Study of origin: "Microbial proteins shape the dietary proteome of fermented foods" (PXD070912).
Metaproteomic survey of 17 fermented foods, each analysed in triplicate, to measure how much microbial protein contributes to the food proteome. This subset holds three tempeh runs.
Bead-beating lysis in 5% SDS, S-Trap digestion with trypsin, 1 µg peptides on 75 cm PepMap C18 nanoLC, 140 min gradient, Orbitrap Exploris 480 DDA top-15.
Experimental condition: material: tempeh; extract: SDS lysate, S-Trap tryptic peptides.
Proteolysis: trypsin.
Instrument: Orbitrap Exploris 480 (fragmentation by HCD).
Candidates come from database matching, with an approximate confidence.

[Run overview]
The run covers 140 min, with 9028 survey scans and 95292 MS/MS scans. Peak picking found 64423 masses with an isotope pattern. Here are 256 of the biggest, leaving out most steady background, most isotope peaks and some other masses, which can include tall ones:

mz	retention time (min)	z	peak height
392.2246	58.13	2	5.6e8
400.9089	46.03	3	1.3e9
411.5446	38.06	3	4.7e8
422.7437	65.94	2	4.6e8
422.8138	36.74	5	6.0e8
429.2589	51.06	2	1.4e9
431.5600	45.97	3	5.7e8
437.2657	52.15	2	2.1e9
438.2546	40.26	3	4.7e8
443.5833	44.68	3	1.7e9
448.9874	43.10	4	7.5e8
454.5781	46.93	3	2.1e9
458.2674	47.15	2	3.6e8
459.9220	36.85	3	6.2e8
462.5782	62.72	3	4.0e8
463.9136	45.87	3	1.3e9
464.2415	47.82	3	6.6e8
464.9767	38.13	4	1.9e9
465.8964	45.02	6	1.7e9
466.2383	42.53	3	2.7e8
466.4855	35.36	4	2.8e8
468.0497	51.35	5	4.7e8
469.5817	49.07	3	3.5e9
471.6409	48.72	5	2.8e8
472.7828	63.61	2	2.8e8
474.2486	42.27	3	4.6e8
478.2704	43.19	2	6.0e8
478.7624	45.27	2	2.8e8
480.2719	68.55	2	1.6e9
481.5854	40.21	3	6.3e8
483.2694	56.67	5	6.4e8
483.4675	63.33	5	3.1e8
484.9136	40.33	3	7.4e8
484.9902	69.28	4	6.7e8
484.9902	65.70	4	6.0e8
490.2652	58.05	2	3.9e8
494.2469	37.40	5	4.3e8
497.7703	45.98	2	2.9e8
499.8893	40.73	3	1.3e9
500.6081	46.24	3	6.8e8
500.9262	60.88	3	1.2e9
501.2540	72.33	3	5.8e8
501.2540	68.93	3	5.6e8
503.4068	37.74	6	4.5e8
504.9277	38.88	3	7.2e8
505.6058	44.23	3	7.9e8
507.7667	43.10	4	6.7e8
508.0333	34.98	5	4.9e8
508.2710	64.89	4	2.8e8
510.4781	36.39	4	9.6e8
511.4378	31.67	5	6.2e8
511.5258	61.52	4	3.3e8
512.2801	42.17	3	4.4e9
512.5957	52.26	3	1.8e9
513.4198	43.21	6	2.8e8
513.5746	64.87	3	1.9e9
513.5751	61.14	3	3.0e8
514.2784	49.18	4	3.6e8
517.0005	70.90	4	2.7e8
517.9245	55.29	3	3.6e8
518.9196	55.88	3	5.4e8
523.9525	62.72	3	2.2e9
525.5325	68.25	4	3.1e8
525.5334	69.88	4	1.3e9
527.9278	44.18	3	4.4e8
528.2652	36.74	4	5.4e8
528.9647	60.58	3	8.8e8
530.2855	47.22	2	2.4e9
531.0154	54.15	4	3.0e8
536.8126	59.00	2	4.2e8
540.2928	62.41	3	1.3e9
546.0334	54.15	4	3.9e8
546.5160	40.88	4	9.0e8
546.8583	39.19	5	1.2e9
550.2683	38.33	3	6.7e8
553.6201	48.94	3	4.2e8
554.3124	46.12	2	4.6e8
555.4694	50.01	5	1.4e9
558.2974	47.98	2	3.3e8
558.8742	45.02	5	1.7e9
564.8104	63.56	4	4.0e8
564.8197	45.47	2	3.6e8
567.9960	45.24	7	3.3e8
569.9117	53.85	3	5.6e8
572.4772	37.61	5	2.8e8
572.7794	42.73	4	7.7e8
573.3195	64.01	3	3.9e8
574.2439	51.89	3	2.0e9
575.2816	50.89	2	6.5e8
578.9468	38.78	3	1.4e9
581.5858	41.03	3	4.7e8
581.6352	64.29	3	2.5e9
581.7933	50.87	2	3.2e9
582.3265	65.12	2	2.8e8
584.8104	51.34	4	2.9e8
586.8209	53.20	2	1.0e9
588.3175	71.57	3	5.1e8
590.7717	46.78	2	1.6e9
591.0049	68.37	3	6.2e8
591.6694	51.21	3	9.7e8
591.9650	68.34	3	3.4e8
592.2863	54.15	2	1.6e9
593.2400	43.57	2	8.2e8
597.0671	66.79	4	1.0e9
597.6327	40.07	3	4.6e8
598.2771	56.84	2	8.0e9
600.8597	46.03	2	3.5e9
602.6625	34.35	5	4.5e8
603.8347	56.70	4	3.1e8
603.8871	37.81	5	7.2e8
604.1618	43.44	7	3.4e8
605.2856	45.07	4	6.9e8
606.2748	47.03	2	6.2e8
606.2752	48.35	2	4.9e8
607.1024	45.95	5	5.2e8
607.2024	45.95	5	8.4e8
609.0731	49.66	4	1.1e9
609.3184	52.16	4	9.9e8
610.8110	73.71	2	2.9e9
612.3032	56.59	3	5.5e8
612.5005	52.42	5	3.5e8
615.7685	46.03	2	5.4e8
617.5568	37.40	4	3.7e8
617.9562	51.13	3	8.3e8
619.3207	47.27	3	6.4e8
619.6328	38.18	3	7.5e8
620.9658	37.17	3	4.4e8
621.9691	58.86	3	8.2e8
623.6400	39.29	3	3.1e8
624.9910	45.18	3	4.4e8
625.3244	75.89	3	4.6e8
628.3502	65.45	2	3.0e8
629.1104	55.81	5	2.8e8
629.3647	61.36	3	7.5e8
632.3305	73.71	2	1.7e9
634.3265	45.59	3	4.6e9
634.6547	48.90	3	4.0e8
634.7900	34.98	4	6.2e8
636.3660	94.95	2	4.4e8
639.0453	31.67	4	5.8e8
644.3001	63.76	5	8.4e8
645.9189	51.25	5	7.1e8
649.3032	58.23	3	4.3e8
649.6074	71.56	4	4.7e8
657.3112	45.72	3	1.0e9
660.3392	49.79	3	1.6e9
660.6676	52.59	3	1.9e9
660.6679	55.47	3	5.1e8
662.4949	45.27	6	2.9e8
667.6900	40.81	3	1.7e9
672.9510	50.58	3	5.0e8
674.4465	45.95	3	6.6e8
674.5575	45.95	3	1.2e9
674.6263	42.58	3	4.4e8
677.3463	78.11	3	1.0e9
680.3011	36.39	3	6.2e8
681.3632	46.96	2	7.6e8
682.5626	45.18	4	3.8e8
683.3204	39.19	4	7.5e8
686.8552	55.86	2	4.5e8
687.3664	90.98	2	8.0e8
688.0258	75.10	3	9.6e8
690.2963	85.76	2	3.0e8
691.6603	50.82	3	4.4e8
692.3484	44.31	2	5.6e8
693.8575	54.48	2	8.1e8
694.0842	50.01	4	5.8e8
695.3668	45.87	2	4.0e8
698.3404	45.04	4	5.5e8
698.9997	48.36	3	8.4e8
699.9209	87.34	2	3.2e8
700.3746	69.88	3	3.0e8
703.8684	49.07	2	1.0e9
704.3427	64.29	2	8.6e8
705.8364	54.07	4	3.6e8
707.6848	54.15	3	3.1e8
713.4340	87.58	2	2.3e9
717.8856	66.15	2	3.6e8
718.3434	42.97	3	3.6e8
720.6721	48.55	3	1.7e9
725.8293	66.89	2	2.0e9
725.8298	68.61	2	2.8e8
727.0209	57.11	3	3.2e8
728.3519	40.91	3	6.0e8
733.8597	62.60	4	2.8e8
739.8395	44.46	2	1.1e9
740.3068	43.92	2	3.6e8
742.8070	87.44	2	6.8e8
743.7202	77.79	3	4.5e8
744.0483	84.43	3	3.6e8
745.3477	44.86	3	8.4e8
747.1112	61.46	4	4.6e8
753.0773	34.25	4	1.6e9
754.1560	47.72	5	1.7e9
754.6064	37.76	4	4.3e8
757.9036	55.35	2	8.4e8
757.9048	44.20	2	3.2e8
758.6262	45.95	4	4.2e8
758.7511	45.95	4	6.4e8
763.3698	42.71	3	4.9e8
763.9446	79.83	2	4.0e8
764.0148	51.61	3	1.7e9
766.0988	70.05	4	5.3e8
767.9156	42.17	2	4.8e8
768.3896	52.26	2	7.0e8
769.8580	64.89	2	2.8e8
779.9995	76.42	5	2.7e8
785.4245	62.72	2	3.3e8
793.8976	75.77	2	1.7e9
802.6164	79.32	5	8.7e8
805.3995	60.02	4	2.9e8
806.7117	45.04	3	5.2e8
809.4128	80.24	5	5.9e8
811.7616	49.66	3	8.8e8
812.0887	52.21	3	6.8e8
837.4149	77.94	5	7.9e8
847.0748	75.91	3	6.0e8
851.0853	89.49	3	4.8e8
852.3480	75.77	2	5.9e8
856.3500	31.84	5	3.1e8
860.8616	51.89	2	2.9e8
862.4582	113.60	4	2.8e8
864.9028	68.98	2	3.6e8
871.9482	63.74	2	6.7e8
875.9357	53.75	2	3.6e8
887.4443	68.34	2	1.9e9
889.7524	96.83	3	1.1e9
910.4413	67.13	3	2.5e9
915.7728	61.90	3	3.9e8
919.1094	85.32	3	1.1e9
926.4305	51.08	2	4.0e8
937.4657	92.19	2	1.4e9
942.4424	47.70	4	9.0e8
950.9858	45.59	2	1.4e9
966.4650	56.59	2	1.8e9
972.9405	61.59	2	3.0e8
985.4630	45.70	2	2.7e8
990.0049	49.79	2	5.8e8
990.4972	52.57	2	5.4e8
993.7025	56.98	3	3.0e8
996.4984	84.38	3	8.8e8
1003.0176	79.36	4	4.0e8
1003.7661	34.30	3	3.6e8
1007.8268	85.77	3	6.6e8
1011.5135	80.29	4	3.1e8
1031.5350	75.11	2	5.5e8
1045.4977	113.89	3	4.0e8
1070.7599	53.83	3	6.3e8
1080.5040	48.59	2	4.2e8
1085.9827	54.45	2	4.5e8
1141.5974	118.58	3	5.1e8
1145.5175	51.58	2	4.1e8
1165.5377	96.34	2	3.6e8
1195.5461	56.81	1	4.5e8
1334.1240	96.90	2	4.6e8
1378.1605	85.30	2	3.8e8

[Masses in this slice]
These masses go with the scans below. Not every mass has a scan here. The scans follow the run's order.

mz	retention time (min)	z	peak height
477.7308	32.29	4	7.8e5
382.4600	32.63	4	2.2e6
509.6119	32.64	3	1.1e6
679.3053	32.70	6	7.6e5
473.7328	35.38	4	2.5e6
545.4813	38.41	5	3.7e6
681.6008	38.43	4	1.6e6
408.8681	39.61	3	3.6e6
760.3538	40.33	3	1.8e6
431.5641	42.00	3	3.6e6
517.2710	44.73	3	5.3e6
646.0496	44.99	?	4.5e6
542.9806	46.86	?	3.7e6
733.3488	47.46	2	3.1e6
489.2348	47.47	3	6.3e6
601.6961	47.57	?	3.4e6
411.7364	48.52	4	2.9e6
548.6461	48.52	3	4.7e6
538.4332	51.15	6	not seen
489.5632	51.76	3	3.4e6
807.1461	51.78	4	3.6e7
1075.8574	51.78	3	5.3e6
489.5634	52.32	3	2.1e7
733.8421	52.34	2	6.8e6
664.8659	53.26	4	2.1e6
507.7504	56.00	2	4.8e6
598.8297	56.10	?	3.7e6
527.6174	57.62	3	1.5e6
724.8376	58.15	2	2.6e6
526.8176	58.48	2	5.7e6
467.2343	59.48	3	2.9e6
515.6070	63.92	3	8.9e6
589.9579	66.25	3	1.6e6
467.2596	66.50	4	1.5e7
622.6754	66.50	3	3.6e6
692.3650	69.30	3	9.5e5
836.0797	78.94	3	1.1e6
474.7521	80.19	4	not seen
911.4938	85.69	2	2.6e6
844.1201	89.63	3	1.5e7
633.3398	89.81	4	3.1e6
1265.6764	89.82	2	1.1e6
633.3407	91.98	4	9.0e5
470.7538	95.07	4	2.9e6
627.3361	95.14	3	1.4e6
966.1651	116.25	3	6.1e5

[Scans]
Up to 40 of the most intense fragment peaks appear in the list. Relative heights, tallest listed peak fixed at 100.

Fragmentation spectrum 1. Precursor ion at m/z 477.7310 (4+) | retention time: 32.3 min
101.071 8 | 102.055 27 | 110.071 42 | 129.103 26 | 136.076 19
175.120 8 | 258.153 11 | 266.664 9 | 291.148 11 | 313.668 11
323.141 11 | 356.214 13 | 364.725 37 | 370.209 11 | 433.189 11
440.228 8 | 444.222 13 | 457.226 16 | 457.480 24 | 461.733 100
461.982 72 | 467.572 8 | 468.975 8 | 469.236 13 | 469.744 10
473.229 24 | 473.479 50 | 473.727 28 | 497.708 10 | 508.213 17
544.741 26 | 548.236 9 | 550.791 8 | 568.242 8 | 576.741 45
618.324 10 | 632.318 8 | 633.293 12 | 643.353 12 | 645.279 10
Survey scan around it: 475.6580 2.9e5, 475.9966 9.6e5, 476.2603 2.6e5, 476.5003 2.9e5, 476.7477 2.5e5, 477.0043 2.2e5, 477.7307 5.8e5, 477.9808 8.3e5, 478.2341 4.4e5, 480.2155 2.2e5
Best match: TRKEQLGTEGYHEM(+15.99)GR - secure
Fragment matches: imm Q = 101.071, imm E = 102.055, imm H = 110.071, imm Y = 136.076, y1 = 175.120, b2 = 258.153, b5-NH3++ = 313.668, y5++ = 323.141, b6-NH3++ = 370.209, y7++ = 433.189, y4-CH4SO = 444.222, parent-CH4SO++++ = 461.733, parent-CH4SO++++ isotope = 461.982, b12+++ = 467.572, parent-H2O++++ = 473.229, parent-NH3++++ = 473.479, parent-NH3++++ isotope = 473.727, y8++ = 497.708, y4 = 508.213, y10-CH4SO++ = 544.741, y9++ = 548.236, b10++ = 550.791, y10++ = 576.741, b11++ = 632.318, y11++ = 633.293, b5 = 643.353, y5 = 645.279

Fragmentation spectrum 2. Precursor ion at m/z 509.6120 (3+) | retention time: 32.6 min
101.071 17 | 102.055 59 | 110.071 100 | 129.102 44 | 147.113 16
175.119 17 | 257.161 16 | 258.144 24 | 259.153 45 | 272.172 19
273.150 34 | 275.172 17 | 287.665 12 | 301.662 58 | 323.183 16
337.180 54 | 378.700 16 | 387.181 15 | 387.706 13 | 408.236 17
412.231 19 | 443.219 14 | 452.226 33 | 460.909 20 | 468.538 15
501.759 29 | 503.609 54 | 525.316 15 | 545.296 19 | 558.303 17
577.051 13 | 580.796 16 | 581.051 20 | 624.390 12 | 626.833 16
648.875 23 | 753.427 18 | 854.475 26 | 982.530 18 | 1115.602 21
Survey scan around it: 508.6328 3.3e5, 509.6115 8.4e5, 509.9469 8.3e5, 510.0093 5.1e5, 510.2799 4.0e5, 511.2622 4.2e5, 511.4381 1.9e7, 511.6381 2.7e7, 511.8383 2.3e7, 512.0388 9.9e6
Best match: RPPGHGATEVLHQK - secure
Fragment matches: imm Q = 101.071, imm E = 102.055, imm H = 110.071, y1-H2O = 129.102, y1 = 147.113, y2-H2O = 257.161, y2-NH3 = 258.144, b5++ = 273.150, y2 = 275.172, b6++ = 301.662, b7++ = 337.180, b8-H2O++ = 378.700, b8++ = 387.706, b4 = 408.236, y3 = 412.231, b9-H2O++ = 443.219, b9++ = 452.226, b10++ = 501.759, parent-H2O+++ = 503.609, y4 = 525.316, b5 = 545.296, b11++ = 558.303, y5 = 624.390, b12++ = 626.833, y6 = 753.427, y7 = 854.475, y9 = 982.530, b11 = 1115.602

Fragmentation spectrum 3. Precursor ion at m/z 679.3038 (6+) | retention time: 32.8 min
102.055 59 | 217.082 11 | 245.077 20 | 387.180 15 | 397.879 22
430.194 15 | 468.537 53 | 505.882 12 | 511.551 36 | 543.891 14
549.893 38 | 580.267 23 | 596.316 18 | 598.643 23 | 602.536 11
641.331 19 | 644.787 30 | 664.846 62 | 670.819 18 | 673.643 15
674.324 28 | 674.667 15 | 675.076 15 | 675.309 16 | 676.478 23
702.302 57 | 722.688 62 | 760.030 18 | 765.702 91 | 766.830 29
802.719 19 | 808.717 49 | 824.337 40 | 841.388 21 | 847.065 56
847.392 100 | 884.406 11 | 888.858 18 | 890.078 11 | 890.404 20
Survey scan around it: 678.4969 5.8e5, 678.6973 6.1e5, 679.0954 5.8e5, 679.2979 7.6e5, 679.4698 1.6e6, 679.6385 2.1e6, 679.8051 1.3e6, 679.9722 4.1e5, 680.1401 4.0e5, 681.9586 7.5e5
Best match: RPSHGKHEDDEDEDEEEDQPRPDHPPQRPSRPEQ - probable
Fragment matches: imm E = 102.055, internal ED-CO = 217.082, internal ED = 245.077, b10+++ = 387.180, y10+++ = 397.879, b11+++ = 430.194, b12+++ = 468.537, b13+++ = 511.551, b14+++ = 549.893, b10++ = 580.267, y10++ = 596.316, y15+++ = 598.643, y16+++ = 641.331, b11++ = 644.787, y11++ = 664.846, b12++ = 702.302, y18+++ = 722.688, y19+++ = 765.702, b13++ = 766.830, y20+++ = 808.717, b14++ = 824.337, y21+++ = 847.065, y21+++ isotope = 847.392, b15++ = 888.858, y22+++ = 890.078

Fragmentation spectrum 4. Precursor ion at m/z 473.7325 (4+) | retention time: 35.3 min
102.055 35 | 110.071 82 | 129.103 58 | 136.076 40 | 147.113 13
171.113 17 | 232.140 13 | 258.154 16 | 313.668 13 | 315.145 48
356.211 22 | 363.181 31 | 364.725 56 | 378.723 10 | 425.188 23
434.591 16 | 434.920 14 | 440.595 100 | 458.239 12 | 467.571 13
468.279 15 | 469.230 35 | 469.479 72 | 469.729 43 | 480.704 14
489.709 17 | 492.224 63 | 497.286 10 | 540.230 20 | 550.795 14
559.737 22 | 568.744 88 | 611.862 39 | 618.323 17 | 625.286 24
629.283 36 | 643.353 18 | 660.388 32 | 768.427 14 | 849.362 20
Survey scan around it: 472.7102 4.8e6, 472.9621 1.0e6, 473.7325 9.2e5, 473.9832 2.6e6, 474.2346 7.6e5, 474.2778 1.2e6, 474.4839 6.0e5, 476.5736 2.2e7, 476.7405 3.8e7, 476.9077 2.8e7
Relative to scan 1, this peptide measures about 15.99 Da lighter. Shared peaks include scan 1's b2, b5 and b12+++. Moved by the same mass, divided by the ion's charge: that scan's y4 to 492.224, y5 to 629.283, y5++ to 315.145, y7++ to 425.188, y8++ to 489.709.
Best match: TRKEQLGTEGYHEMGR - secure
Fragment matches: imm E = 102.055, imm H = 110.071, imm Y = 136.076, internal LG = 171.113, y2 = 232.140, b2 = 258.154, b5-NH3++ = 313.668, y5++ = 315.145, y3 = 363.181, b6++ = 378.723, y7++ = 425.188, b12+++ = 467.571, parent-H2O++++ = 469.230, parent-NH3++++ = 469.479, parent-NH3++++ isotope = 469.729, y8-H2O++ = 480.704, y8++ = 489.709, y4 = 492.224, b4-H2O = 497.286, y9++ = 540.230, y10-H2O++ = 559.737, y10++ = 568.744, y11++ = 625.286, y5 = 629.283, b5 = 643.353, y7 = 849.362

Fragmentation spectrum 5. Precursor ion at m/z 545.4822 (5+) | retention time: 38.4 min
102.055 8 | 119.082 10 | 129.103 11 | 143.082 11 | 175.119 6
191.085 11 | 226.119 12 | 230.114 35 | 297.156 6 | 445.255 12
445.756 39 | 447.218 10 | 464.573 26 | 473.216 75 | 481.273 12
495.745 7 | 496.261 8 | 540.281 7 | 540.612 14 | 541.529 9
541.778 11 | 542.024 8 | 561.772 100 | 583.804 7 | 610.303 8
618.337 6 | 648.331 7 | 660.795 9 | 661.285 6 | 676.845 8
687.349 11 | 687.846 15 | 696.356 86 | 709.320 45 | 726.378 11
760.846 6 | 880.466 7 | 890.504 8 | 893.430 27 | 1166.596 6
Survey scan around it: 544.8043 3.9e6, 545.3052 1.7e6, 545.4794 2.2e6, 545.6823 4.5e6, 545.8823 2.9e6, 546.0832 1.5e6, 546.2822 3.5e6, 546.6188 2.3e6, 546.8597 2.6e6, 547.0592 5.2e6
Best match: TQPGKEHVMNPLPQATNPDHKAANK - probable
Fragment matches: imm E = 102.055, y1-H2O = 129.103, internal AA = 143.082, internal QP = 226.119, b2 = 230.114, internal PQA = 297.156, y13+++ = 464.573, b9-H2O++ = 495.745, b10++ = 561.772, y11++ = 583.804, b11++ = 610.303, y13-H2O++ = 687.349, y13-NH3++ = 687.846, y13++ = 696.356, y8 = 880.466, y11 = 1166.596

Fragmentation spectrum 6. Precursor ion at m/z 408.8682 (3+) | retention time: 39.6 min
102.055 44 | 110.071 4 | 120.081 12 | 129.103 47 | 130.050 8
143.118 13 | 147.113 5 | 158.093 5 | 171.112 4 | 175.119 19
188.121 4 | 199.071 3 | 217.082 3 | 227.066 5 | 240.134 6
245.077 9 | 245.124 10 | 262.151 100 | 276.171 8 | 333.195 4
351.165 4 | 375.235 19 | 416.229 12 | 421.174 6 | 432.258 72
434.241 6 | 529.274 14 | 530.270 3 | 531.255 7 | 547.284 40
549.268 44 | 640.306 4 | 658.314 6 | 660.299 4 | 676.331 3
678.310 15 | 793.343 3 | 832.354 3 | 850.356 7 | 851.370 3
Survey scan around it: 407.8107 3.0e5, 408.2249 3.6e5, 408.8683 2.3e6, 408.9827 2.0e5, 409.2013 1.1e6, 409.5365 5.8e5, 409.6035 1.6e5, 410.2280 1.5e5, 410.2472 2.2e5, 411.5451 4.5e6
Best match: KFGTDEDGLSR - secure
Fragment matches: imm E = 102.055, imm F = 120.081, internal GL-CO = 143.118, y1-NH3 = 158.093, internal GL = 171.112, y1 = 175.119, y3++ = 188.121, internal TD-H2O = 199.071, internal TD = 217.082, internal DE-H2O = 227.066, internal DE = 245.077, y2-NH3 = 245.124, y2 = 262.151, b2 = 276.171, b3 = 333.195, y3 = 375.235, b4-H2O = 416.229, internal FGTD = 421.174, y4 = 432.258, b4 = 434.241, y5-H2O = 529.274, b5-H2O = 531.255, y5 = 547.284, b5 = 549.268, y6-H2O = 658.314, b6-H2O = 660.299, y6 = 676.331, b6 = 678.310, b7 = 793.343, b8-H2O = 832.354, b8 = 850.356

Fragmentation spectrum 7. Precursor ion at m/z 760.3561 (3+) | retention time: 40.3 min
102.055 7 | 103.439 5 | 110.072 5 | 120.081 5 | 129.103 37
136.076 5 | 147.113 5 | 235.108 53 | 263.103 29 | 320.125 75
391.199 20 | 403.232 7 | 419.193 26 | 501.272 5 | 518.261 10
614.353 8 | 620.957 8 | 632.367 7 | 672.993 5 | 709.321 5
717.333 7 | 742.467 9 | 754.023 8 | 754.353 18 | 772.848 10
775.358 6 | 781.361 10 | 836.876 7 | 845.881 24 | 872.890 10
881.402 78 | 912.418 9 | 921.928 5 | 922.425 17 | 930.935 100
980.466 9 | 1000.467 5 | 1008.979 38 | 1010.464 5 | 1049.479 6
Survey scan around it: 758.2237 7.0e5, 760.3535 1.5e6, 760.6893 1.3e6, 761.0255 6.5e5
Best match: DFGVVAEQQQQHHQEDQQK - secure
Fragment matches: imm E = 102.055, imm H = 110.072, imm F = 120.081, y1-H2O = 129.103, y1 = 147.113, a2 = 235.108, b2 = 263.103, b3 = 320.125, a4 = 391.199, y3 = 403.232, b4 = 419.193, b5 = 518.261, y17+++ = 672.993, y11++ = 717.333, parent-H2O+++ = 754.353, y12-NH3++ = 772.848, y6 = 775.358, y12++ = 781.361, y13-H2O++ = 836.876, y13++ = 845.881, b15-NH3++ = 872.890, b15++ = 881.402, y7 = 912.418, y15-H2O++ = 921.928, y15-NH3++ = 922.425, y15++ = 930.935, y16++ = 980.466, y17-NH3++ = 1000.467, y17++ = 1008.979, y8 = 1049.479

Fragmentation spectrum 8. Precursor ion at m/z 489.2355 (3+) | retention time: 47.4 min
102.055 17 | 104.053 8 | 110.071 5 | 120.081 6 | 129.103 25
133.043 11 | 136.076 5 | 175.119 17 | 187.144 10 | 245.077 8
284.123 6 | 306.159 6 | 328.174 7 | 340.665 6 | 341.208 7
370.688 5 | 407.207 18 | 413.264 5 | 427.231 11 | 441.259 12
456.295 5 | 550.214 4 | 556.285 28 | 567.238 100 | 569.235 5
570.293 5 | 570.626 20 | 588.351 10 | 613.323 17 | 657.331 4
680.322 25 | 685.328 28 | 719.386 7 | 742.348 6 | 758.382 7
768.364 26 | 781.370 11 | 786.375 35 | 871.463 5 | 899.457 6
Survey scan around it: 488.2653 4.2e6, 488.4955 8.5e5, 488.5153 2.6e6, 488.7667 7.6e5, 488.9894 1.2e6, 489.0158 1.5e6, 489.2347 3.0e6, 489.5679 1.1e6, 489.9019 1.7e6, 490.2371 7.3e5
Best match: RNGIDETIC(+57.02)TMR - secure
Fragment matches: imm E = 102.055, imm M = 104.053, imm C(cam) = 133.043, y1 = 175.119, internal DE = 245.077, y4++ = 284.123, y2 = 306.159, b3 = 328.174, y5++ = 340.665, y3 = 407.207, a4 = 413.264, b4 = 441.259, y4-NH3 = 550.214, b5 = 556.285, y4 = 567.238, a6 = 657.331, y5 = 680.322, b6 = 685.328, a7 = 758.382, b7-H2O = 768.364, y6 = 781.370, b7 = 786.375, a8 = 871.463, b8 = 899.457

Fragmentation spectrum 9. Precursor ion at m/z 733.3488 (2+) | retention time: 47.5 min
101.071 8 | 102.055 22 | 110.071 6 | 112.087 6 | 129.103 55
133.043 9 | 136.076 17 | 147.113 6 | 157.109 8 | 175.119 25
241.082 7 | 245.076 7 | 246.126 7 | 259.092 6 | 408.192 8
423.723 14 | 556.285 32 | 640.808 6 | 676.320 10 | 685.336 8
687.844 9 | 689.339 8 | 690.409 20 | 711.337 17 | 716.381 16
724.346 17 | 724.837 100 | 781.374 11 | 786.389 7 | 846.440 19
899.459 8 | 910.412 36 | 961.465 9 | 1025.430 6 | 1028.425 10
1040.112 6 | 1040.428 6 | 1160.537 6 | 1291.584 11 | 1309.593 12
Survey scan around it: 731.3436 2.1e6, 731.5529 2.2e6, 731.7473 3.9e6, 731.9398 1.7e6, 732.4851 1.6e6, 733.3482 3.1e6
Same neutral mass as scan 8, at another charge and at about the same time. The peaks in common include scan 8's b5, b6, b8, y1 and y6.
Best match: RNGIDETIC(+57.02)TMR - secure
Fragment matches: imm E = 102.055, imm R-NH3 = 112.087, imm C(cam) = 133.043, y1-H2O = 157.109, y1 = 175.119, internal DE = 245.076, b5 = 556.285, b6 = 685.336, parent-H2O++ = 724.346, parent-NH3++ = 724.837, y6 = 781.374, b8 = 899.459, y7 = 910.412, y8 = 1025.430, b10 = 1160.537, b11 = 1291.584, y11 = 1309.593

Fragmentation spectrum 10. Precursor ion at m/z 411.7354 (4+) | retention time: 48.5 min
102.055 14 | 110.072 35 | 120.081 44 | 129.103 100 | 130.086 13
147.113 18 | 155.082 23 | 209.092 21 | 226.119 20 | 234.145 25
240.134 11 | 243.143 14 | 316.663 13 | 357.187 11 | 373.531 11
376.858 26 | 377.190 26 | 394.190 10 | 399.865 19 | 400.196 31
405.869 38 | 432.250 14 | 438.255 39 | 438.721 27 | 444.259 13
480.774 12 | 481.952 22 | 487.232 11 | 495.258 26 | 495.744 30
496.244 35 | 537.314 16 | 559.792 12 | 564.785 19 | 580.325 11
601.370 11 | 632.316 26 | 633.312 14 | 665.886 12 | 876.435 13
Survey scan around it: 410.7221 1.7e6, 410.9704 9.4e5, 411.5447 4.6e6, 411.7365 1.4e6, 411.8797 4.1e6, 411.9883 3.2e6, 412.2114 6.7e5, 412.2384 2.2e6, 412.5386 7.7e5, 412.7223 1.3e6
Best match: EAIEKIEEEIKGKK - probable
Fragment matches: a1 = 102.055, y1-H2O = 129.103, y1-NH3 = 130.086, y1 = 147.113, y11+++ = 444.259, y8++ = 480.774, y12+++ = 481.952, y9++ = 537.314, y10++ = 601.370, y11++ = 665.886
Likely interfering peptide: NKNPFHFNSK, 3+, precursor 411.54. Ions: y2 = 234.145, b3 = 357.187, y4 = 495.258, y5 = 632.316, y7 = 876.435

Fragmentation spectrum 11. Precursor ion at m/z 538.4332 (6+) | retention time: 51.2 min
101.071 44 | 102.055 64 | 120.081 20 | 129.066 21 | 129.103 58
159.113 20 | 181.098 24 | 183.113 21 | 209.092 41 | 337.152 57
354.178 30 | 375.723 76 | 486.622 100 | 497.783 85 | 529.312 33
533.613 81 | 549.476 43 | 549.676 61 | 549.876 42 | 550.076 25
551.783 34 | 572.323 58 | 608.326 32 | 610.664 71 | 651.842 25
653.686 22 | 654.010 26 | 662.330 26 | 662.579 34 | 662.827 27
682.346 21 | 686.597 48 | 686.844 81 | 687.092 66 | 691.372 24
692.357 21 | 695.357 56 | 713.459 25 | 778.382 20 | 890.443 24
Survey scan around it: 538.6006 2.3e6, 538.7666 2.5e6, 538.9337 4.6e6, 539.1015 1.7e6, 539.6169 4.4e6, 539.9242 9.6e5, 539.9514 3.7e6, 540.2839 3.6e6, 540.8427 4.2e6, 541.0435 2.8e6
Best match: EPQQPGEKEEDEDEQPRPIPFPRPQPR - probable
Fragment matches: imm Q = 101.071, a1 = 102.055, imm F = 120.081, b2-H2O = 209.092, b3-H2O = 337.152, internal PQQ = 354.178, y6++ = 375.723, y12+++ = 486.622, y8++ = 497.783, y13+++ = 529.312, y14+++ = 572.323, y15+++ = 610.664

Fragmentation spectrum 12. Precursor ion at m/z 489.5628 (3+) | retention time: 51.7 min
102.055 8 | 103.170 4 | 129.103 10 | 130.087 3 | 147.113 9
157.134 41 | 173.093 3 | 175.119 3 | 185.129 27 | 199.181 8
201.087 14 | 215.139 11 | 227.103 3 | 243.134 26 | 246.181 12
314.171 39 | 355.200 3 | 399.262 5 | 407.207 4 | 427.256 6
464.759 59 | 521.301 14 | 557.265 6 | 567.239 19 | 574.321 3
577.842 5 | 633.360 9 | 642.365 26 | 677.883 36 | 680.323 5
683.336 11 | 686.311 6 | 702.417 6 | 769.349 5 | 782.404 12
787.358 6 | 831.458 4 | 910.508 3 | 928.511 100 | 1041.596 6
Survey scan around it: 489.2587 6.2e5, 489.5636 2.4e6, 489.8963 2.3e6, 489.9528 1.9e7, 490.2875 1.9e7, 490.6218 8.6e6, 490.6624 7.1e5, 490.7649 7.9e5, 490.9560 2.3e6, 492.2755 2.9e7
Compared with scan 8, the neutral mass is about 0.98 Da heavier. Recurring here: that scan's y1, y3, y4 and y5. Moved by the same mass: that scan's b5 to 557.265, b6 to 686.311, b7 to 787.358.
Best match: RN(+0.98)GIDETIC(+57.02)TMR - probable
Fragment matches: imm E = 102.055, y1 = 175.119, y3 = 407.207, b5 = 557.265, y4 = 567.239, y5 = 680.323, b6 = 686.311, b7-H2O = 769.349, b7 = 787.358

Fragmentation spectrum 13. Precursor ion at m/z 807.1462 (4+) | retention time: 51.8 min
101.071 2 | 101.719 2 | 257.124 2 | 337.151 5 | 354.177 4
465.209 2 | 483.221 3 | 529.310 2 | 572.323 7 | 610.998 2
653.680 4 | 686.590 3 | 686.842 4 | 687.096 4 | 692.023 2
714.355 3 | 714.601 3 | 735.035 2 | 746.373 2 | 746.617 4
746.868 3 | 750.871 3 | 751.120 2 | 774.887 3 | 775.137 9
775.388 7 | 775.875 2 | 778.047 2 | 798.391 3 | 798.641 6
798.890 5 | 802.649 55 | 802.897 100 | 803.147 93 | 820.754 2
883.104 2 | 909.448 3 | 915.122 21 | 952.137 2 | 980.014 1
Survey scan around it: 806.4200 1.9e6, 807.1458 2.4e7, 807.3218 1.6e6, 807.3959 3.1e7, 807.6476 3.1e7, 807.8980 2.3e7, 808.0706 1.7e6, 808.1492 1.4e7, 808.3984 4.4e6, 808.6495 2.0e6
Best match: EPQQPGEKEEDEDEQPRPIPFPRPQPR - probable
Fragment matches: imm Q = 101.071, internal QQ = 257.124, b3-H2O = 337.151, internal PQQ = 354.177, b4-H2O = 465.209, b4 = 483.221, y13+++ = 529.310, y14+++ = 572.323, y16+++ = 653.680, y17+++ = 692.023, y18+++ = 735.035, y26++++ = 774.887, y26++++ isotope = 775.137, y26++++ 2nd isotope = 775.388, y19+++ = 778.047, parent-H2O++++ = 802.649, parent-NH3++++ = 802.897, parent-NH3++++ isotope = 803.147, y20+++ = 820.754, y23+++ = 915.122, y16++ = 980.014

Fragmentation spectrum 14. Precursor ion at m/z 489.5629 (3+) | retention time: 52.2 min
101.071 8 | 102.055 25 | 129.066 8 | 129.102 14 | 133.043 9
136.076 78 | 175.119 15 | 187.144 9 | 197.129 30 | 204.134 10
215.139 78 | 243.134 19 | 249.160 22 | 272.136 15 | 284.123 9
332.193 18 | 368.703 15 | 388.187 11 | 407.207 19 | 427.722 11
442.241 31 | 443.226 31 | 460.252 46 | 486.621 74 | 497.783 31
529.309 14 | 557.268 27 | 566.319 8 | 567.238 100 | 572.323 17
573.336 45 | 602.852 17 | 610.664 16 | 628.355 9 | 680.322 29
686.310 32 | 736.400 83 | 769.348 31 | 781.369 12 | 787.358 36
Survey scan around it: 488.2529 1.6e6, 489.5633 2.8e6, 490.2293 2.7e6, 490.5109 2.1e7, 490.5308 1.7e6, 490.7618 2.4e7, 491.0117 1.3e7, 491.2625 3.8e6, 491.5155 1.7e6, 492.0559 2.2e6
Same precursor as scan 12. Recurring here: that scan's b5, b6, b7, y1, y3, y4 and y5.
Best match: RN(+0.98)GIDETIC(+57.02)TMR - probable
Fragment matches: imm E = 102.055, imm C(cam) = 133.043, y1 = 175.119, b2 = 272.136, y4++ = 284.123, y3 = 407.207, b4 = 442.241, b5 = 557.268, y4 = 567.238, y5 = 680.322, b6 = 686.310, b7-H2O = 769.348, y6 = 781.369, b7 = 787.358

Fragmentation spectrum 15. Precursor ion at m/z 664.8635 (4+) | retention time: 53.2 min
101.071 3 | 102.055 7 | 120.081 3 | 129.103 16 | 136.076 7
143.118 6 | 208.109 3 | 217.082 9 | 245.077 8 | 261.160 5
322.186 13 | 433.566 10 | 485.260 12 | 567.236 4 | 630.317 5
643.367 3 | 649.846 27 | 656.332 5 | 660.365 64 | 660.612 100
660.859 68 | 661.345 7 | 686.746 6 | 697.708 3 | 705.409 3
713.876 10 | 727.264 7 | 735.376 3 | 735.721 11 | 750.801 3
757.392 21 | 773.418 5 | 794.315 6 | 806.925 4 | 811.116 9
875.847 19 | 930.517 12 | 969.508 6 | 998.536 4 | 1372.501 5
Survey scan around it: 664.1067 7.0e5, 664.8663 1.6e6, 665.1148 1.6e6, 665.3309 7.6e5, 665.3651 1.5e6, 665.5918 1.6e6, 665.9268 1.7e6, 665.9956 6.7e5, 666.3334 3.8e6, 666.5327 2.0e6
Best match: QPLLNRPAGPVSGAPATGTLDQRPSR - probable
Fragment matches: a1 = 101.071, b2-H2O = 208.109, y5++ = 322.186, y12+++ = 433.566, y5 = 643.367, y12++ = 649.846, parent-H2O++++ = 660.365, parent-NH3++++ = 660.612, parent-NH3++++ isotope = 660.859, y21+++ = 697.708, b6-NH3 = 705.409, y14++ = 713.876, y22+++ = 735.721, y15++ = 757.392, y23+++ = 773.418, y16++ = 806.925, y24+++ = 811.116, b9-NH3 = 930.517, b21-H2O++ = 998.536

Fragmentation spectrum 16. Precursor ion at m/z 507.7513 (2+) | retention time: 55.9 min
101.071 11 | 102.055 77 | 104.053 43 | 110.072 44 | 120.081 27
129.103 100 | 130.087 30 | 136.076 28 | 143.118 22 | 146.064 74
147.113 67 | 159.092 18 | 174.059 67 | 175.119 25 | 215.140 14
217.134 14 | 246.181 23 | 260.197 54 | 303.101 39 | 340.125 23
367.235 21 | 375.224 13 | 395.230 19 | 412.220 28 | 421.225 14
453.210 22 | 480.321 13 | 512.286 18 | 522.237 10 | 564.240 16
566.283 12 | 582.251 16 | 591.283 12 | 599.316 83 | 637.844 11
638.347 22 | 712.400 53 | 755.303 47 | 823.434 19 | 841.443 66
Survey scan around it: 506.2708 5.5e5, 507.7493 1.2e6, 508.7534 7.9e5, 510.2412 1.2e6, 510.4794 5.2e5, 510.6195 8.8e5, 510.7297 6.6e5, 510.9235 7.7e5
Best match: (+42.01)-MEISHDIK - secure
Fragment matches: imm E = 102.055, imm M = 104.053, imm H = 110.072, y1-H2O = 129.103, y1-NH3 = 130.087, a1 = 146.064, y1 = 147.113, b1 = 174.059, y2 = 260.197, b2 = 303.101, internal SHD = 340.125, y3 = 375.224, y7-H2O++ = 412.220, y7++ = 421.225, internal ISHD = 453.210, y4 = 512.286, y5 = 599.316, y6 = 712.400, b6 = 755.303, y7-H2O = 823.434, y7 = 841.443

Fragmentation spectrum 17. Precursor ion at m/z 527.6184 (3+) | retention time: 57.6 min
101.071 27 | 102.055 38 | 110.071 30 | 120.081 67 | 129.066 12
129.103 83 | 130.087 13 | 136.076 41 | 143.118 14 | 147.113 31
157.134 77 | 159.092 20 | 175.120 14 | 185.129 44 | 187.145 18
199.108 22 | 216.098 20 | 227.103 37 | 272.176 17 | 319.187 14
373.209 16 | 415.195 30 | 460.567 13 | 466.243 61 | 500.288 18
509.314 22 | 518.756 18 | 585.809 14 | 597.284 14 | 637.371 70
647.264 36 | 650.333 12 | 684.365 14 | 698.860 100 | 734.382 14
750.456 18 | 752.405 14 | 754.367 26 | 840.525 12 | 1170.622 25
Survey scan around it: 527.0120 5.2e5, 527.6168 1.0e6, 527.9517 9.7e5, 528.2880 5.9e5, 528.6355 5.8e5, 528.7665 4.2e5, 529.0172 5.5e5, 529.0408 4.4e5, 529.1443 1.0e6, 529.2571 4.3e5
Best match: LAPEYEQLGASFKK - secure
Fragment matches: imm Q = 101.071, imm E = 102.055, imm F = 120.081, internal GA = 129.066, y1-H2O = 129.103, y1-NH3 = 130.087, imm Y = 136.076, y1 = 147.113, a2 = 157.134, b2 = 185.129, internal PE-CO = 199.108, internal GAS = 216.098, internal PE = 227.103, y6++ = 319.187, y12+++ = 466.243, y4 = 509.314, y10++ = 585.809, y6 = 637.371, y11++ = 650.333, y12++ = 698.860, y13++ = 734.382, y7 = 750.456, y10 = 1170.622

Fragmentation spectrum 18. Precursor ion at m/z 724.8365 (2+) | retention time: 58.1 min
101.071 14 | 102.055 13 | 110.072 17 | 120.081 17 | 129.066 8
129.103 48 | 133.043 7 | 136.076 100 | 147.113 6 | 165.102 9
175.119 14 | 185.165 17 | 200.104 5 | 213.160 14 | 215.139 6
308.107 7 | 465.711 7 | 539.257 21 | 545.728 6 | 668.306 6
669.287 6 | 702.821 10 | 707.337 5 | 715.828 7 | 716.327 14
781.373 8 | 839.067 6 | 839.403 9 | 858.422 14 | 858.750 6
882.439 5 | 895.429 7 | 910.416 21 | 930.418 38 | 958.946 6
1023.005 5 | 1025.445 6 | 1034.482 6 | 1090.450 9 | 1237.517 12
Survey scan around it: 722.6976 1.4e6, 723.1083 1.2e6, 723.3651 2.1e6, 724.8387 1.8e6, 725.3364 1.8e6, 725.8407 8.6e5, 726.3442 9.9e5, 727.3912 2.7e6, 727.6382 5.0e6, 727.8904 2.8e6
Best match: RN(-17.03)GIDETIC(+57.02)TMR - outside chance
Fragment matches: imm E = 102.055, imm C(cam) = 133.043, y1 = 175.119, b5 = 539.257, b6 = 668.306, parent-H2O++ = 715.828, parent-NH3++ = 716.327, y6 = 781.373, b8 = 882.439, y7 = 910.416, y8 = 1025.445

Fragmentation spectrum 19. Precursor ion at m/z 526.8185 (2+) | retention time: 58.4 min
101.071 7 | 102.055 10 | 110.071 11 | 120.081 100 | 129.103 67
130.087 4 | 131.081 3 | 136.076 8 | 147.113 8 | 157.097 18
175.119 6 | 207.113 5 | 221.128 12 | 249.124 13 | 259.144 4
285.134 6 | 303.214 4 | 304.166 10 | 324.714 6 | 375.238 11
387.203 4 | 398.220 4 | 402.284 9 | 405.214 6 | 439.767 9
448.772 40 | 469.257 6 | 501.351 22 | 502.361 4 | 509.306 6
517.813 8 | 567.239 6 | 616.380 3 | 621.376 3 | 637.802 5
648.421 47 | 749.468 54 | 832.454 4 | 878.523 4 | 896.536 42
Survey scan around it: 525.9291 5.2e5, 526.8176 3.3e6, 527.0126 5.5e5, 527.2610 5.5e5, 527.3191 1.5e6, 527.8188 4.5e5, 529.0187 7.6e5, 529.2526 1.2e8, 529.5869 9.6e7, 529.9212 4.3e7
Best match: GVFTFVVRK - secure
Fragment matches: imm F = 120.081, a2 = 129.103, y1-NH3 = 130.087, y1 = 147.113, b2 = 157.097, internal FT-CO = 221.128, internal FT = 249.124, y2 = 303.214, b3 = 304.166, y5++ = 324.714, y6++ = 375.238, b4-H2O = 387.203, y3 = 402.284, b4 = 405.214, y7-H2O++ = 439.767, y7++ = 448.772, y4 = 501.351, parent-H2O++ = 517.813, y5 = 648.421, y6 = 749.468, y7-H2O = 878.523, y7 = 896.536

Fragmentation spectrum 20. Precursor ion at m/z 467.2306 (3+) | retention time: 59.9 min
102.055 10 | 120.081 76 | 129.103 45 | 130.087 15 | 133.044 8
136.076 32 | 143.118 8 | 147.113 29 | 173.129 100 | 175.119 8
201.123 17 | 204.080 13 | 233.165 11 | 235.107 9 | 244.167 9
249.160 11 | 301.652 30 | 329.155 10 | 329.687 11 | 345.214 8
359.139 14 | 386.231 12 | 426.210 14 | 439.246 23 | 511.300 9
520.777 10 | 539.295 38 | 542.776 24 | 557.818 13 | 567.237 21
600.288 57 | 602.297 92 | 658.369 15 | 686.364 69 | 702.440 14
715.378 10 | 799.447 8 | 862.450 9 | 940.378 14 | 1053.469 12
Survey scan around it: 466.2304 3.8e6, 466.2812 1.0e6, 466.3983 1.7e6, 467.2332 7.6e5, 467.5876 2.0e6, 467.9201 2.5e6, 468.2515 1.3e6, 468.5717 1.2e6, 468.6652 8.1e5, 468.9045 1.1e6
Best match: SLDFGERN(+0.98)GYLK - uncertain
Fragment matches: imm E = 102.055, imm F = 120.081, y1-H2O = 129.103, y1-NH3 = 130.087, imm Y = 136.076, y1 = 147.113, a2 = 173.129, b2 = 201.123, internal RN(+0.98)G = 329.155, y9++ = 542.776, y10++ = 600.288, y7-H2O = 862.450

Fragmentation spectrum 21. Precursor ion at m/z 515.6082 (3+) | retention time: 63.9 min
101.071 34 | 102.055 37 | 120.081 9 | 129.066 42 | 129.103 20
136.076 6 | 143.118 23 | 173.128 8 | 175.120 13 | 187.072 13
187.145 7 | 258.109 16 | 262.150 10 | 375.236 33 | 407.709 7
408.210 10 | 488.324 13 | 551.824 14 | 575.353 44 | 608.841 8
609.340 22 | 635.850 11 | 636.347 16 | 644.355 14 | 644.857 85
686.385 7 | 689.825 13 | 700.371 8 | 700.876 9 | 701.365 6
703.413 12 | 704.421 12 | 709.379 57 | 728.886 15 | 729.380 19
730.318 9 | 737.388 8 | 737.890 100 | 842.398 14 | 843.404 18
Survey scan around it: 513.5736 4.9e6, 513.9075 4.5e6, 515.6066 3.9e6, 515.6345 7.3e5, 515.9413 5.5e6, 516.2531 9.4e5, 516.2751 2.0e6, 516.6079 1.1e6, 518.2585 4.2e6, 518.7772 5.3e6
Best match: AGEADRELQSILSR - secure
Fragment matches: a2 = 101.071, imm E = 102.055, b2 = 129.066, y1 = 175.120, b3 = 258.109, y2 = 262.150, y3 = 375.236, y4 = 488.324, y5 = 575.353, y10++ = 608.841, y11-NH3++ = 635.850, y11-NH3++ isotope = 636.347, y11++ = 644.355, y6-NH3 = 686.385, y12-NH3++ = 700.371, y12-NH3++ isotope = 700.876, y6 = 703.413, y13++ = 737.388, b8 = 842.398

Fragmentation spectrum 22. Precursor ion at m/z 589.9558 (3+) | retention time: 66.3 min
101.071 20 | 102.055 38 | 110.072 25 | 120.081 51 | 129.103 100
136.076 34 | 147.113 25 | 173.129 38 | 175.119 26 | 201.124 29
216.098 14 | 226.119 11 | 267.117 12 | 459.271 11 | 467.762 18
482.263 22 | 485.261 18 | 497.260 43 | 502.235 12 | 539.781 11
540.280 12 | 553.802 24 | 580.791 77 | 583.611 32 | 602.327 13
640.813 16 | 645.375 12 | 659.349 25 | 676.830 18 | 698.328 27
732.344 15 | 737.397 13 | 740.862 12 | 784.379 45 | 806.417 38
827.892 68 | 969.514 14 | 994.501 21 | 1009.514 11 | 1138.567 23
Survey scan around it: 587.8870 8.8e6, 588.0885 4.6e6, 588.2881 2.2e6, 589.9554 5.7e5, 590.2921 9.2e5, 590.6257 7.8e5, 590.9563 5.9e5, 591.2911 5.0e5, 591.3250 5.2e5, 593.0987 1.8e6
Best match: ISSQDVEENIC(+57.02)KFAK - secure
Fragment matches: imm Q = 101.071, imm E = 102.055, imm F = 120.081, y1-H2O = 129.103, y1 = 147.113, a2 = 173.129, b2 = 201.124, y11++ = 676.830, y12-NH3++ = 732.344, y12++ = 740.862, y13++ = 784.379, y14++ = 827.892, y8 = 1009.514, y9 = 1138.567

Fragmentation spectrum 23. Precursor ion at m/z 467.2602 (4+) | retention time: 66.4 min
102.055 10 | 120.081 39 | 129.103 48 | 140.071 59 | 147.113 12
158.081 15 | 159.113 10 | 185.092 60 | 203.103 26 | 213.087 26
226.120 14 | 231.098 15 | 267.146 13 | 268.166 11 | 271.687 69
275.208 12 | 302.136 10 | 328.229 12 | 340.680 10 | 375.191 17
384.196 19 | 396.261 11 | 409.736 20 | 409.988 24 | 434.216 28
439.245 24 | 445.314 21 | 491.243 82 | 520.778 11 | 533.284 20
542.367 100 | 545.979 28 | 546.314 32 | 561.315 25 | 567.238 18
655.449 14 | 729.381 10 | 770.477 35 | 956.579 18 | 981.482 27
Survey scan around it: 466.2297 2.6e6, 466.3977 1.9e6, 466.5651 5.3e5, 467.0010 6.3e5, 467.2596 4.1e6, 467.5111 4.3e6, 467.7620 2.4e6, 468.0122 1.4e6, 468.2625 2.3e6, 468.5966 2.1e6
Best match: ETPQAHVFSVDLPGLKK - secure
Fragment matches: a1 = 102.055, imm F = 120.081, y1-H2O = 129.103, y1 = 147.113, a2 = 203.103, b2-H2O = 213.087, internal PQ = 226.120, b2 = 231.098, internal LPG = 268.166, y5++ = 271.687, y2 = 275.208, internal SVD = 302.136, y6++ = 328.229, internal PGLK = 396.261, y15++++ = 409.736, y15++++ isotope = 409.988, internal PQAH = 434.216, y4 = 445.314, internal PQAHV = 533.284, y5 = 542.367, y15+++ = 545.979, y15+++ isotope = 546.314, y6 = 655.449, y7 = 770.477, y9 = 956.579

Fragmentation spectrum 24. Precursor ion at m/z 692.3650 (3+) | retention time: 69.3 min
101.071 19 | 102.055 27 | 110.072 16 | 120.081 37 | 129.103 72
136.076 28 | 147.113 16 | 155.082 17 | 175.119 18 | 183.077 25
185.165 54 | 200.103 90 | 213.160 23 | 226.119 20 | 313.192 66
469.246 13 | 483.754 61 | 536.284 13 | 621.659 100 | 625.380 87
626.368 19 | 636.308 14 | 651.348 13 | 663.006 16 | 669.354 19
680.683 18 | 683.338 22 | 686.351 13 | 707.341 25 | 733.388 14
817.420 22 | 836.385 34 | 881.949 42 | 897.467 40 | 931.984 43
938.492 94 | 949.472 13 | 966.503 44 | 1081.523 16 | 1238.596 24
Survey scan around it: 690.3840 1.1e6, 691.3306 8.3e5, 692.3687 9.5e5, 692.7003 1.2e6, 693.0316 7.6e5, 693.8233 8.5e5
Best match: AQLEELKKDALEAMETQK - probable
Fragment matches: imm Q = 101.071, imm E = 102.055, y1-H2O = 129.103, y1 = 147.113, b2-NH3 = 183.077, b2 = 200.103, b3 = 313.192, y5 = 636.308, parent-H2O+++ = 686.351, y6 = 707.341, y14++ = 817.420, y7 = 836.385, y15++ = 881.949, y16++ = 938.492, y8 = 949.472

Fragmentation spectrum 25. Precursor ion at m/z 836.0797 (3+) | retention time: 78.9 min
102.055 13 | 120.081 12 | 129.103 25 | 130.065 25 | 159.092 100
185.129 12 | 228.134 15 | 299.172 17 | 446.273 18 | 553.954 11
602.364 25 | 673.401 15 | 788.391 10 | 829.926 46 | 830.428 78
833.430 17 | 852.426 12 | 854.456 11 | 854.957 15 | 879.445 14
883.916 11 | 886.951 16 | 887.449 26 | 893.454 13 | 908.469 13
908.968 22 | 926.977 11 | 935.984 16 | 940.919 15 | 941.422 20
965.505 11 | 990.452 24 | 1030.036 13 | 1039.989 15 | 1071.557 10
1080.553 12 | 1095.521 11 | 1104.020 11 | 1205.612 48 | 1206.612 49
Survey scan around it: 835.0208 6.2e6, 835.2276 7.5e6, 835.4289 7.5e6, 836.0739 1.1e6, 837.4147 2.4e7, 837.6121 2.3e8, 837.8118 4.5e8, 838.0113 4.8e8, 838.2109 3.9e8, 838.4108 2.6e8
Best match: GFIETWNPNNKPFQC(+57.02)AGVALSR - probable
Fragment matches: imm E = 102.055, imm F = 120.081, imm W = 159.092, internal AGV = 228.134, internal AGVA = 299.172, y4 = 446.273, y6 = 602.364, y7 = 673.401, y15++ = 829.926, y15++ isotope = 830.428, y8 = 833.430, y16++ = 886.951, y16++ isotope = 887.449, y11 = 1205.612, y11 isotope = 1206.612

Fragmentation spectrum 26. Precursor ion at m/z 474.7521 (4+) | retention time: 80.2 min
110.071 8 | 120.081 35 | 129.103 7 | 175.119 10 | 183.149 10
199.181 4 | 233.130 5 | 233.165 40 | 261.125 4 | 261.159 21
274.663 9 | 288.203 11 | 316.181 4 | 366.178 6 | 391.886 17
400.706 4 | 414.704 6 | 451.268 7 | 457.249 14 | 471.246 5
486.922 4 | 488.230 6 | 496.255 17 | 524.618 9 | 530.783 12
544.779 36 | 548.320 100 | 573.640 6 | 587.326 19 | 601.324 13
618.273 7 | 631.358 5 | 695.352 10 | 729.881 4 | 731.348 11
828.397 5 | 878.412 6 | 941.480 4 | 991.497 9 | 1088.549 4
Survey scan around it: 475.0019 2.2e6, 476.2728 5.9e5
Best match: LFLLDHHDPIM(+15.99)PYLR - secure
Fragment matches: imm H = 110.071, imm F = 120.081, y1 = 175.119, internal IM(+15.99)-CO = 233.130, a2 = 233.165, internal IM(+15.99) = 261.125, b2 = 261.159, y4++ = 274.663, y2 = 288.203, internal LDH = 366.178, y3 = 451.268, b8++ = 496.255, b9++ = 544.779, y4 = 548.320, b10++ = 601.324, y5-CH4SO = 631.358, y5 = 695.352, b8 = 991.497, b9 = 1088.549

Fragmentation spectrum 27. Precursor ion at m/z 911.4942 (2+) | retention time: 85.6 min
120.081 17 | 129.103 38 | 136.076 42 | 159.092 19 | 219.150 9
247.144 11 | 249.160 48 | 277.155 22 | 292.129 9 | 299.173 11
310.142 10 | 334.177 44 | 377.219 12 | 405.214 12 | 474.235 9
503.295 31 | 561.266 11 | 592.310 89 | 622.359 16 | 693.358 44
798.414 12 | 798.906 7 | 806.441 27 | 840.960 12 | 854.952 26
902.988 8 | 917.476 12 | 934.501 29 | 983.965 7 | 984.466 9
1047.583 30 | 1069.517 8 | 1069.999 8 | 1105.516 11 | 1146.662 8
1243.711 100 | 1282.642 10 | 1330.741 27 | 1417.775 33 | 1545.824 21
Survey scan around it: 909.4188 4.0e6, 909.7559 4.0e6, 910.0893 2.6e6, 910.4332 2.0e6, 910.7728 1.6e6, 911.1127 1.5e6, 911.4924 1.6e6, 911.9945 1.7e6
Best match: LYGASSPVLQLTPSNFK - secure
Fragment matches: imm F = 120.081, y1-H2O = 129.103, imm Y = 136.076, a2 = 249.160, b2 = 277.155, internal YGA = 292.129, b3 = 334.177, a4 = 377.219, b4 = 405.214, b5-H2O = 474.235, b6-H2O = 561.266, y5 = 592.310, y11++ = 622.359, y6 = 693.358, y7 = 806.441, y16++ = 854.952, y8-NH3 = 917.476, y8 = 934.501, y9 = 1047.583, y10 = 1146.662, y11 = 1243.711, y12 = 1330.741, y13 = 1417.775, y15 = 1545.824

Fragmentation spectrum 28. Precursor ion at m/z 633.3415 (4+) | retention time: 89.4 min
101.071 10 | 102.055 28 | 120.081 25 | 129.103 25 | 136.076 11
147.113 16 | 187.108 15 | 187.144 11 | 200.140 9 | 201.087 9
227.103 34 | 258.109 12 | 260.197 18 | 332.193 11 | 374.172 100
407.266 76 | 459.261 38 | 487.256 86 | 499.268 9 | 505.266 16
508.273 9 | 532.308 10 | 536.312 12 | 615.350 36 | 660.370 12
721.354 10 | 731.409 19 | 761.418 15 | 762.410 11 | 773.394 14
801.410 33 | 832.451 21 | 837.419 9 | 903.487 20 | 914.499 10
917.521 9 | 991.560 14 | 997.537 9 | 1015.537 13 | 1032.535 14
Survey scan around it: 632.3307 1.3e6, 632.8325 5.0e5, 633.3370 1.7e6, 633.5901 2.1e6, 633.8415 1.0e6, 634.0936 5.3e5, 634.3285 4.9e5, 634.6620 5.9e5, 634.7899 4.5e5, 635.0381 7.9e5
Best match: SSAIKENAITIGEALEATAQTVGQK - secure
Fragment matches: imm Q = 101.071, imm E = 102.055, y1-H2O = 129.103, y1 = 147.113, internal GEA = 258.109, y3 = 332.193, b10-H2O++ = 499.268, b10++ = 508.273, y5 = 532.308, y6 = 660.370, y7 = 731.409, y22+++ = 762.410, b8 = 801.410, y8 = 832.451, y9 = 903.487, b9 = 914.499, b10-H2O = 997.537, b10 = 1015.537, y10 = 1032.535

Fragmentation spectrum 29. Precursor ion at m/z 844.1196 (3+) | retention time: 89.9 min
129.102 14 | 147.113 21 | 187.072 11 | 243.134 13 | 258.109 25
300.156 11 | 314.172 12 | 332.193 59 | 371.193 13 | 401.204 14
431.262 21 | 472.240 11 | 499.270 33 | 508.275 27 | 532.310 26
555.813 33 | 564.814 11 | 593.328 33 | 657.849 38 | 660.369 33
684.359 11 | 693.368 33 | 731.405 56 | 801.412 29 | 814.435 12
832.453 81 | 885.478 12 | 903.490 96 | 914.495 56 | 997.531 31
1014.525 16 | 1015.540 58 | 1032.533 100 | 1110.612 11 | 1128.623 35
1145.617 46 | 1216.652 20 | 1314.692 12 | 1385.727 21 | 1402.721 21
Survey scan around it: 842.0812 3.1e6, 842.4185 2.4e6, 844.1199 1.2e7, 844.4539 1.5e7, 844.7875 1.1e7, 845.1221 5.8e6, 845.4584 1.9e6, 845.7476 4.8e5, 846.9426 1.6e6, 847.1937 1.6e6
The same neutral mass as scan 28, at another charge and at about the same time. The peaks in common include scan 28's y1, y3, y5, y6, y7, y8, y9 and y10.
Best match: SSAIKENAITIGEALEATAQTVGQK - secure
Fragment matches: y1-H2O = 129.102, y1 = 147.113, internal GE = 187.072, internal LE = 243.134, internal GEA = 258.109, b6-NH3++ = 300.156, internal EAL = 314.172, y3 = 332.193, internal IGEA = 371.193, internal TIGE = 401.204, y4 = 431.262, b10-H2O++ = 499.270, b10++ = 508.275, y5 = 532.310, b11-H2O++ = 555.813, b11++ = 564.814, b12++ = 593.328, b13++ = 657.849, y6 = 660.369, b14-H2O++ = 684.359, b14++ = 693.368, y7 = 731.405, b8 = 801.412, b16++ = 814.435, y8 = 832.453, y9-H2O = 885.478, y9 = 903.490, b9 = 914.495, b10-H2O = 997.531, y10-H2O = 1014.525, b10 = 1015.540, y10 = 1032.533, b11-H2O = 1110.612, b11 = 1128.623, y11 = 1145.617, y12 = 1216.652, b13 = 1314.692, b14 = 1385.727, y14 = 1402.721

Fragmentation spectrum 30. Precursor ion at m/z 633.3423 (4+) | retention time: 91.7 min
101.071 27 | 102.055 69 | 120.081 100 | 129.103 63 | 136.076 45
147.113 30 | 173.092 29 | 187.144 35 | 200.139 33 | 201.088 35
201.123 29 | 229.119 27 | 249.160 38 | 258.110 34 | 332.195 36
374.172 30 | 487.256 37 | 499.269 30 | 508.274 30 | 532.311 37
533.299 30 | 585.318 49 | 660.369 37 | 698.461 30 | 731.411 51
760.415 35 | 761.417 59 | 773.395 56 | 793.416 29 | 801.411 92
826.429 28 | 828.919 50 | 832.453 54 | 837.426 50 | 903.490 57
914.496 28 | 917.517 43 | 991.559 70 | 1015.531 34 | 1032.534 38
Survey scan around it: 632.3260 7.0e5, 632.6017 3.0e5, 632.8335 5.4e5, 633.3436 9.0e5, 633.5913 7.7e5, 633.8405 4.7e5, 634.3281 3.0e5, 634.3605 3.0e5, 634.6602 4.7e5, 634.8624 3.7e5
Same neutral mass as scan 29, at another charge, but 2 min later. The peaks in common include scan 29's y1, y3, y5, y6, y7, y8, y9 and y10.
Best match: SSAIKENAITIGEALEATAQTVGQK - probable
Fragment matches: imm Q = 101.071, imm E = 102.055, y1-H2O = 129.103, y1 = 147.113, internal GEA = 258.110, y3 = 332.195, b10-H2O++ = 499.269, b10++ = 508.274, y5 = 532.311, y6 = 660.369, y7 = 731.411, b8 = 801.411, y8 = 832.453, y9 = 903.490, b9 = 914.496, y10 = 1032.534

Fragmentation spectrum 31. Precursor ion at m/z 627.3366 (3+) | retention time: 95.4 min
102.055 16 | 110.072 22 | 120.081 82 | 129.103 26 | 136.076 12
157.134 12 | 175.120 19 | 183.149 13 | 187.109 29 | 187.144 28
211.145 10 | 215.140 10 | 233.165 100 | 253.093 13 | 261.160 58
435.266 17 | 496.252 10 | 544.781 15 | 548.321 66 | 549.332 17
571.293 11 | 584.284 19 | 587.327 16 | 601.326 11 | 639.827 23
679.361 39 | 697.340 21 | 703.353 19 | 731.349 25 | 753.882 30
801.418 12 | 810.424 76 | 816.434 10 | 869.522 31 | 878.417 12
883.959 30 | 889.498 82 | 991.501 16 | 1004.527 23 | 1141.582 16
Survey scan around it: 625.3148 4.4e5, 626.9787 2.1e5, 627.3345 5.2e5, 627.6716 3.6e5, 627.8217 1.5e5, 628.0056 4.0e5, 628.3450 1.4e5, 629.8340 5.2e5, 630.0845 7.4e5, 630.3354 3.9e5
Against scan 26, this peptide measures about 15.99 Da lighter. Shared peaks include that scan's b2, b8, b8++, b9++, b10++, y1 and y4. Shifted by that mass: scan 26's y5 to 679.361.
Best match: LFLLDHHDPIMPYLR - secure
Fragment matches: imm H = 110.072, imm F = 120.081, imm Y = 136.076, y1 = 175.120, internal PI-CO = 183.149, internal PI = 211.145, a2 = 233.165, internal DH = 253.093, b2 = 261.160, b8++ = 496.252, b9++ = 544.781, y4 = 548.321, y9++ = 571.293, b10++ = 601.326, y10++ = 639.827, y5 = 679.361, y11++ = 697.340, y12++ = 753.882, y13-H2O++ = 801.418, y13++ = 810.424, y14++ = 883.959, y7 = 889.498, b8 = 991.501, y8 = 1004.527, y9 = 1141.582

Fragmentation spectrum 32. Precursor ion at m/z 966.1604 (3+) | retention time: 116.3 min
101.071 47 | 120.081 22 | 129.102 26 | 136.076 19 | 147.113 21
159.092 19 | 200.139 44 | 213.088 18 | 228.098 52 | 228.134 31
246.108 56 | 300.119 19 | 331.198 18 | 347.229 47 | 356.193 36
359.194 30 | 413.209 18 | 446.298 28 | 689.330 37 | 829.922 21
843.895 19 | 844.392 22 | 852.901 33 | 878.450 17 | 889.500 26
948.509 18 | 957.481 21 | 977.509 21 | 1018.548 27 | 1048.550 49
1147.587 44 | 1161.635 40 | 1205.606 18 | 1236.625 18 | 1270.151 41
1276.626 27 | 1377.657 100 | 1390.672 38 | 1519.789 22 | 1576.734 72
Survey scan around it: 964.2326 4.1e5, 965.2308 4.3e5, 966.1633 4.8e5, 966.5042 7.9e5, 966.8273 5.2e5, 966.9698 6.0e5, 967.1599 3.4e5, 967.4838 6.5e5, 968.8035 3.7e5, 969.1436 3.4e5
Best match: SSALPPLDMPLGGVALPDSLPDYVEQSK - uncertain
Fragment matches: imm Q = 101.071, y1-H2O = 129.102, imm Y = 136.076, y1 = 147.113, b3-H2O = 228.098, b3 = 246.108, internal PDS = 300.119, a4 = 331.198, b4 = 359.194, y12++ = 689.330, b13 = 1236.625, y12 = 1377.657
Likely interfering peptide: NLQGENEEEDSGAIVTVK, 2+, precursor 966.46. Ions: b2 = 228.134, y3 = 347.229, b3 = 356.193, y4 = 446.298, y9 = 889.500, y10 = 1018.548, y11 = 1147.587, y12 = 1276.626, y13 = 1390.672, y15 = 1576.734

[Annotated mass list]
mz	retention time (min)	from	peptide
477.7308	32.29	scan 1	TRKEQLGTEGYHEM(+15.99)GR
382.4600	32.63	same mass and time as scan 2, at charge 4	RPPGHGATEVLHQK
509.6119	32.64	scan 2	RPPGHGATEVLHQK
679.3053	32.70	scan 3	RPSHGKHEDDEDEDEEEDQPRPDHPPQRPSRPEQ
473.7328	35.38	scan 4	TRKEQLGTEGYHEMGR
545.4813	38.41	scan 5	TQPGKEHVMNPLPQATNPDHKAANK
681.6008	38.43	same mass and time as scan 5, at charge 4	TQPGKEHVMNPLPQATNPDHKAANK
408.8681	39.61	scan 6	KFGTDEDGLSR
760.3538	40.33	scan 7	DFGVVAEQQQQHHQEDQQK
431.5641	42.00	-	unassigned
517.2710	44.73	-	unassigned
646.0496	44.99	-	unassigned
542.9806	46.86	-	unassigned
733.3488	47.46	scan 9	RNGIDETIC(+57.02)TMR
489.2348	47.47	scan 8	RNGIDETIC(+57.02)TMR
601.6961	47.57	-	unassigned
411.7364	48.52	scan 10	EAIEKIEEEIKGKK
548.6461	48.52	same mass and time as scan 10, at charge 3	EAIEKIEEEIKGKK
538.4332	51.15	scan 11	EPQQPGEKEEDEDEQPRPIPFPRPQPR
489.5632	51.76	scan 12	RN(+0.98)GIDETIC(+57.02)TMR
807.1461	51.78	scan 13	EPQQPGEKEEDEDEQPRPIPFPRPQPR
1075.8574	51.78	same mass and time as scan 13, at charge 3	EPQQPGEKEEDEDEQPRPIPFPRPQPR
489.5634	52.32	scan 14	RN(+0.98)GIDETIC(+57.02)TMR
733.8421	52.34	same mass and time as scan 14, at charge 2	RN(+0.98)GIDETIC(+57.02)TMR
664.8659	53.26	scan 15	QPLLNRPAGPVSGAPATGTLDQRPSR
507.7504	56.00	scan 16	(+42.01)-MEISHDIK
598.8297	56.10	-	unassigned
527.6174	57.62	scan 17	LAPEYEQLGASFKK
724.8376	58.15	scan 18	RN(-17.03)GIDETIC(+57.02)TMR (only a guess)
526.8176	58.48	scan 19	GVFTFVVRK
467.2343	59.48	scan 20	SLDFGERN(+0.98)GYLK (only a guess)
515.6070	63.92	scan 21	AGEADRELQSILSR
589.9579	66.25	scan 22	ISSQDVEENIC(+57.02)KFAK
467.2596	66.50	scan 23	ETPQAHVFSVDLPGLKK
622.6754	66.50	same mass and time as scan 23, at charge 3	ETPQAHVFSVDLPGLKK
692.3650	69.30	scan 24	AQLEELKKDALEAMETQK
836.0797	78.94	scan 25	GFIETWNPNNKPFQC(+57.02)AGVALSR
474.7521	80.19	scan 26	LFLLDHHDPIM(+15.99)PYLR
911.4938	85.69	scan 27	LYGASSPVLQLTPSNFK
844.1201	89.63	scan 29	SSAIKENAITIGEALEATAQTVGQK
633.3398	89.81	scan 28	SSAIKENAITIGEALEATAQTVGQK
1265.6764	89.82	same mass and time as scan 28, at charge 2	SSAIKENAITIGEALEATAQTVGQK
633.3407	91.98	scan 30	SSAIKENAITIGEALEATAQTVGQK
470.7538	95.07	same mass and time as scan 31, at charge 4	LFLLDHHDPIMPYLR
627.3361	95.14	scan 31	LFLLDHHDPIMPYLR
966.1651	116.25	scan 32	SSALPPLDMPLGGVALPDSLPDYVEQSK (uncertain)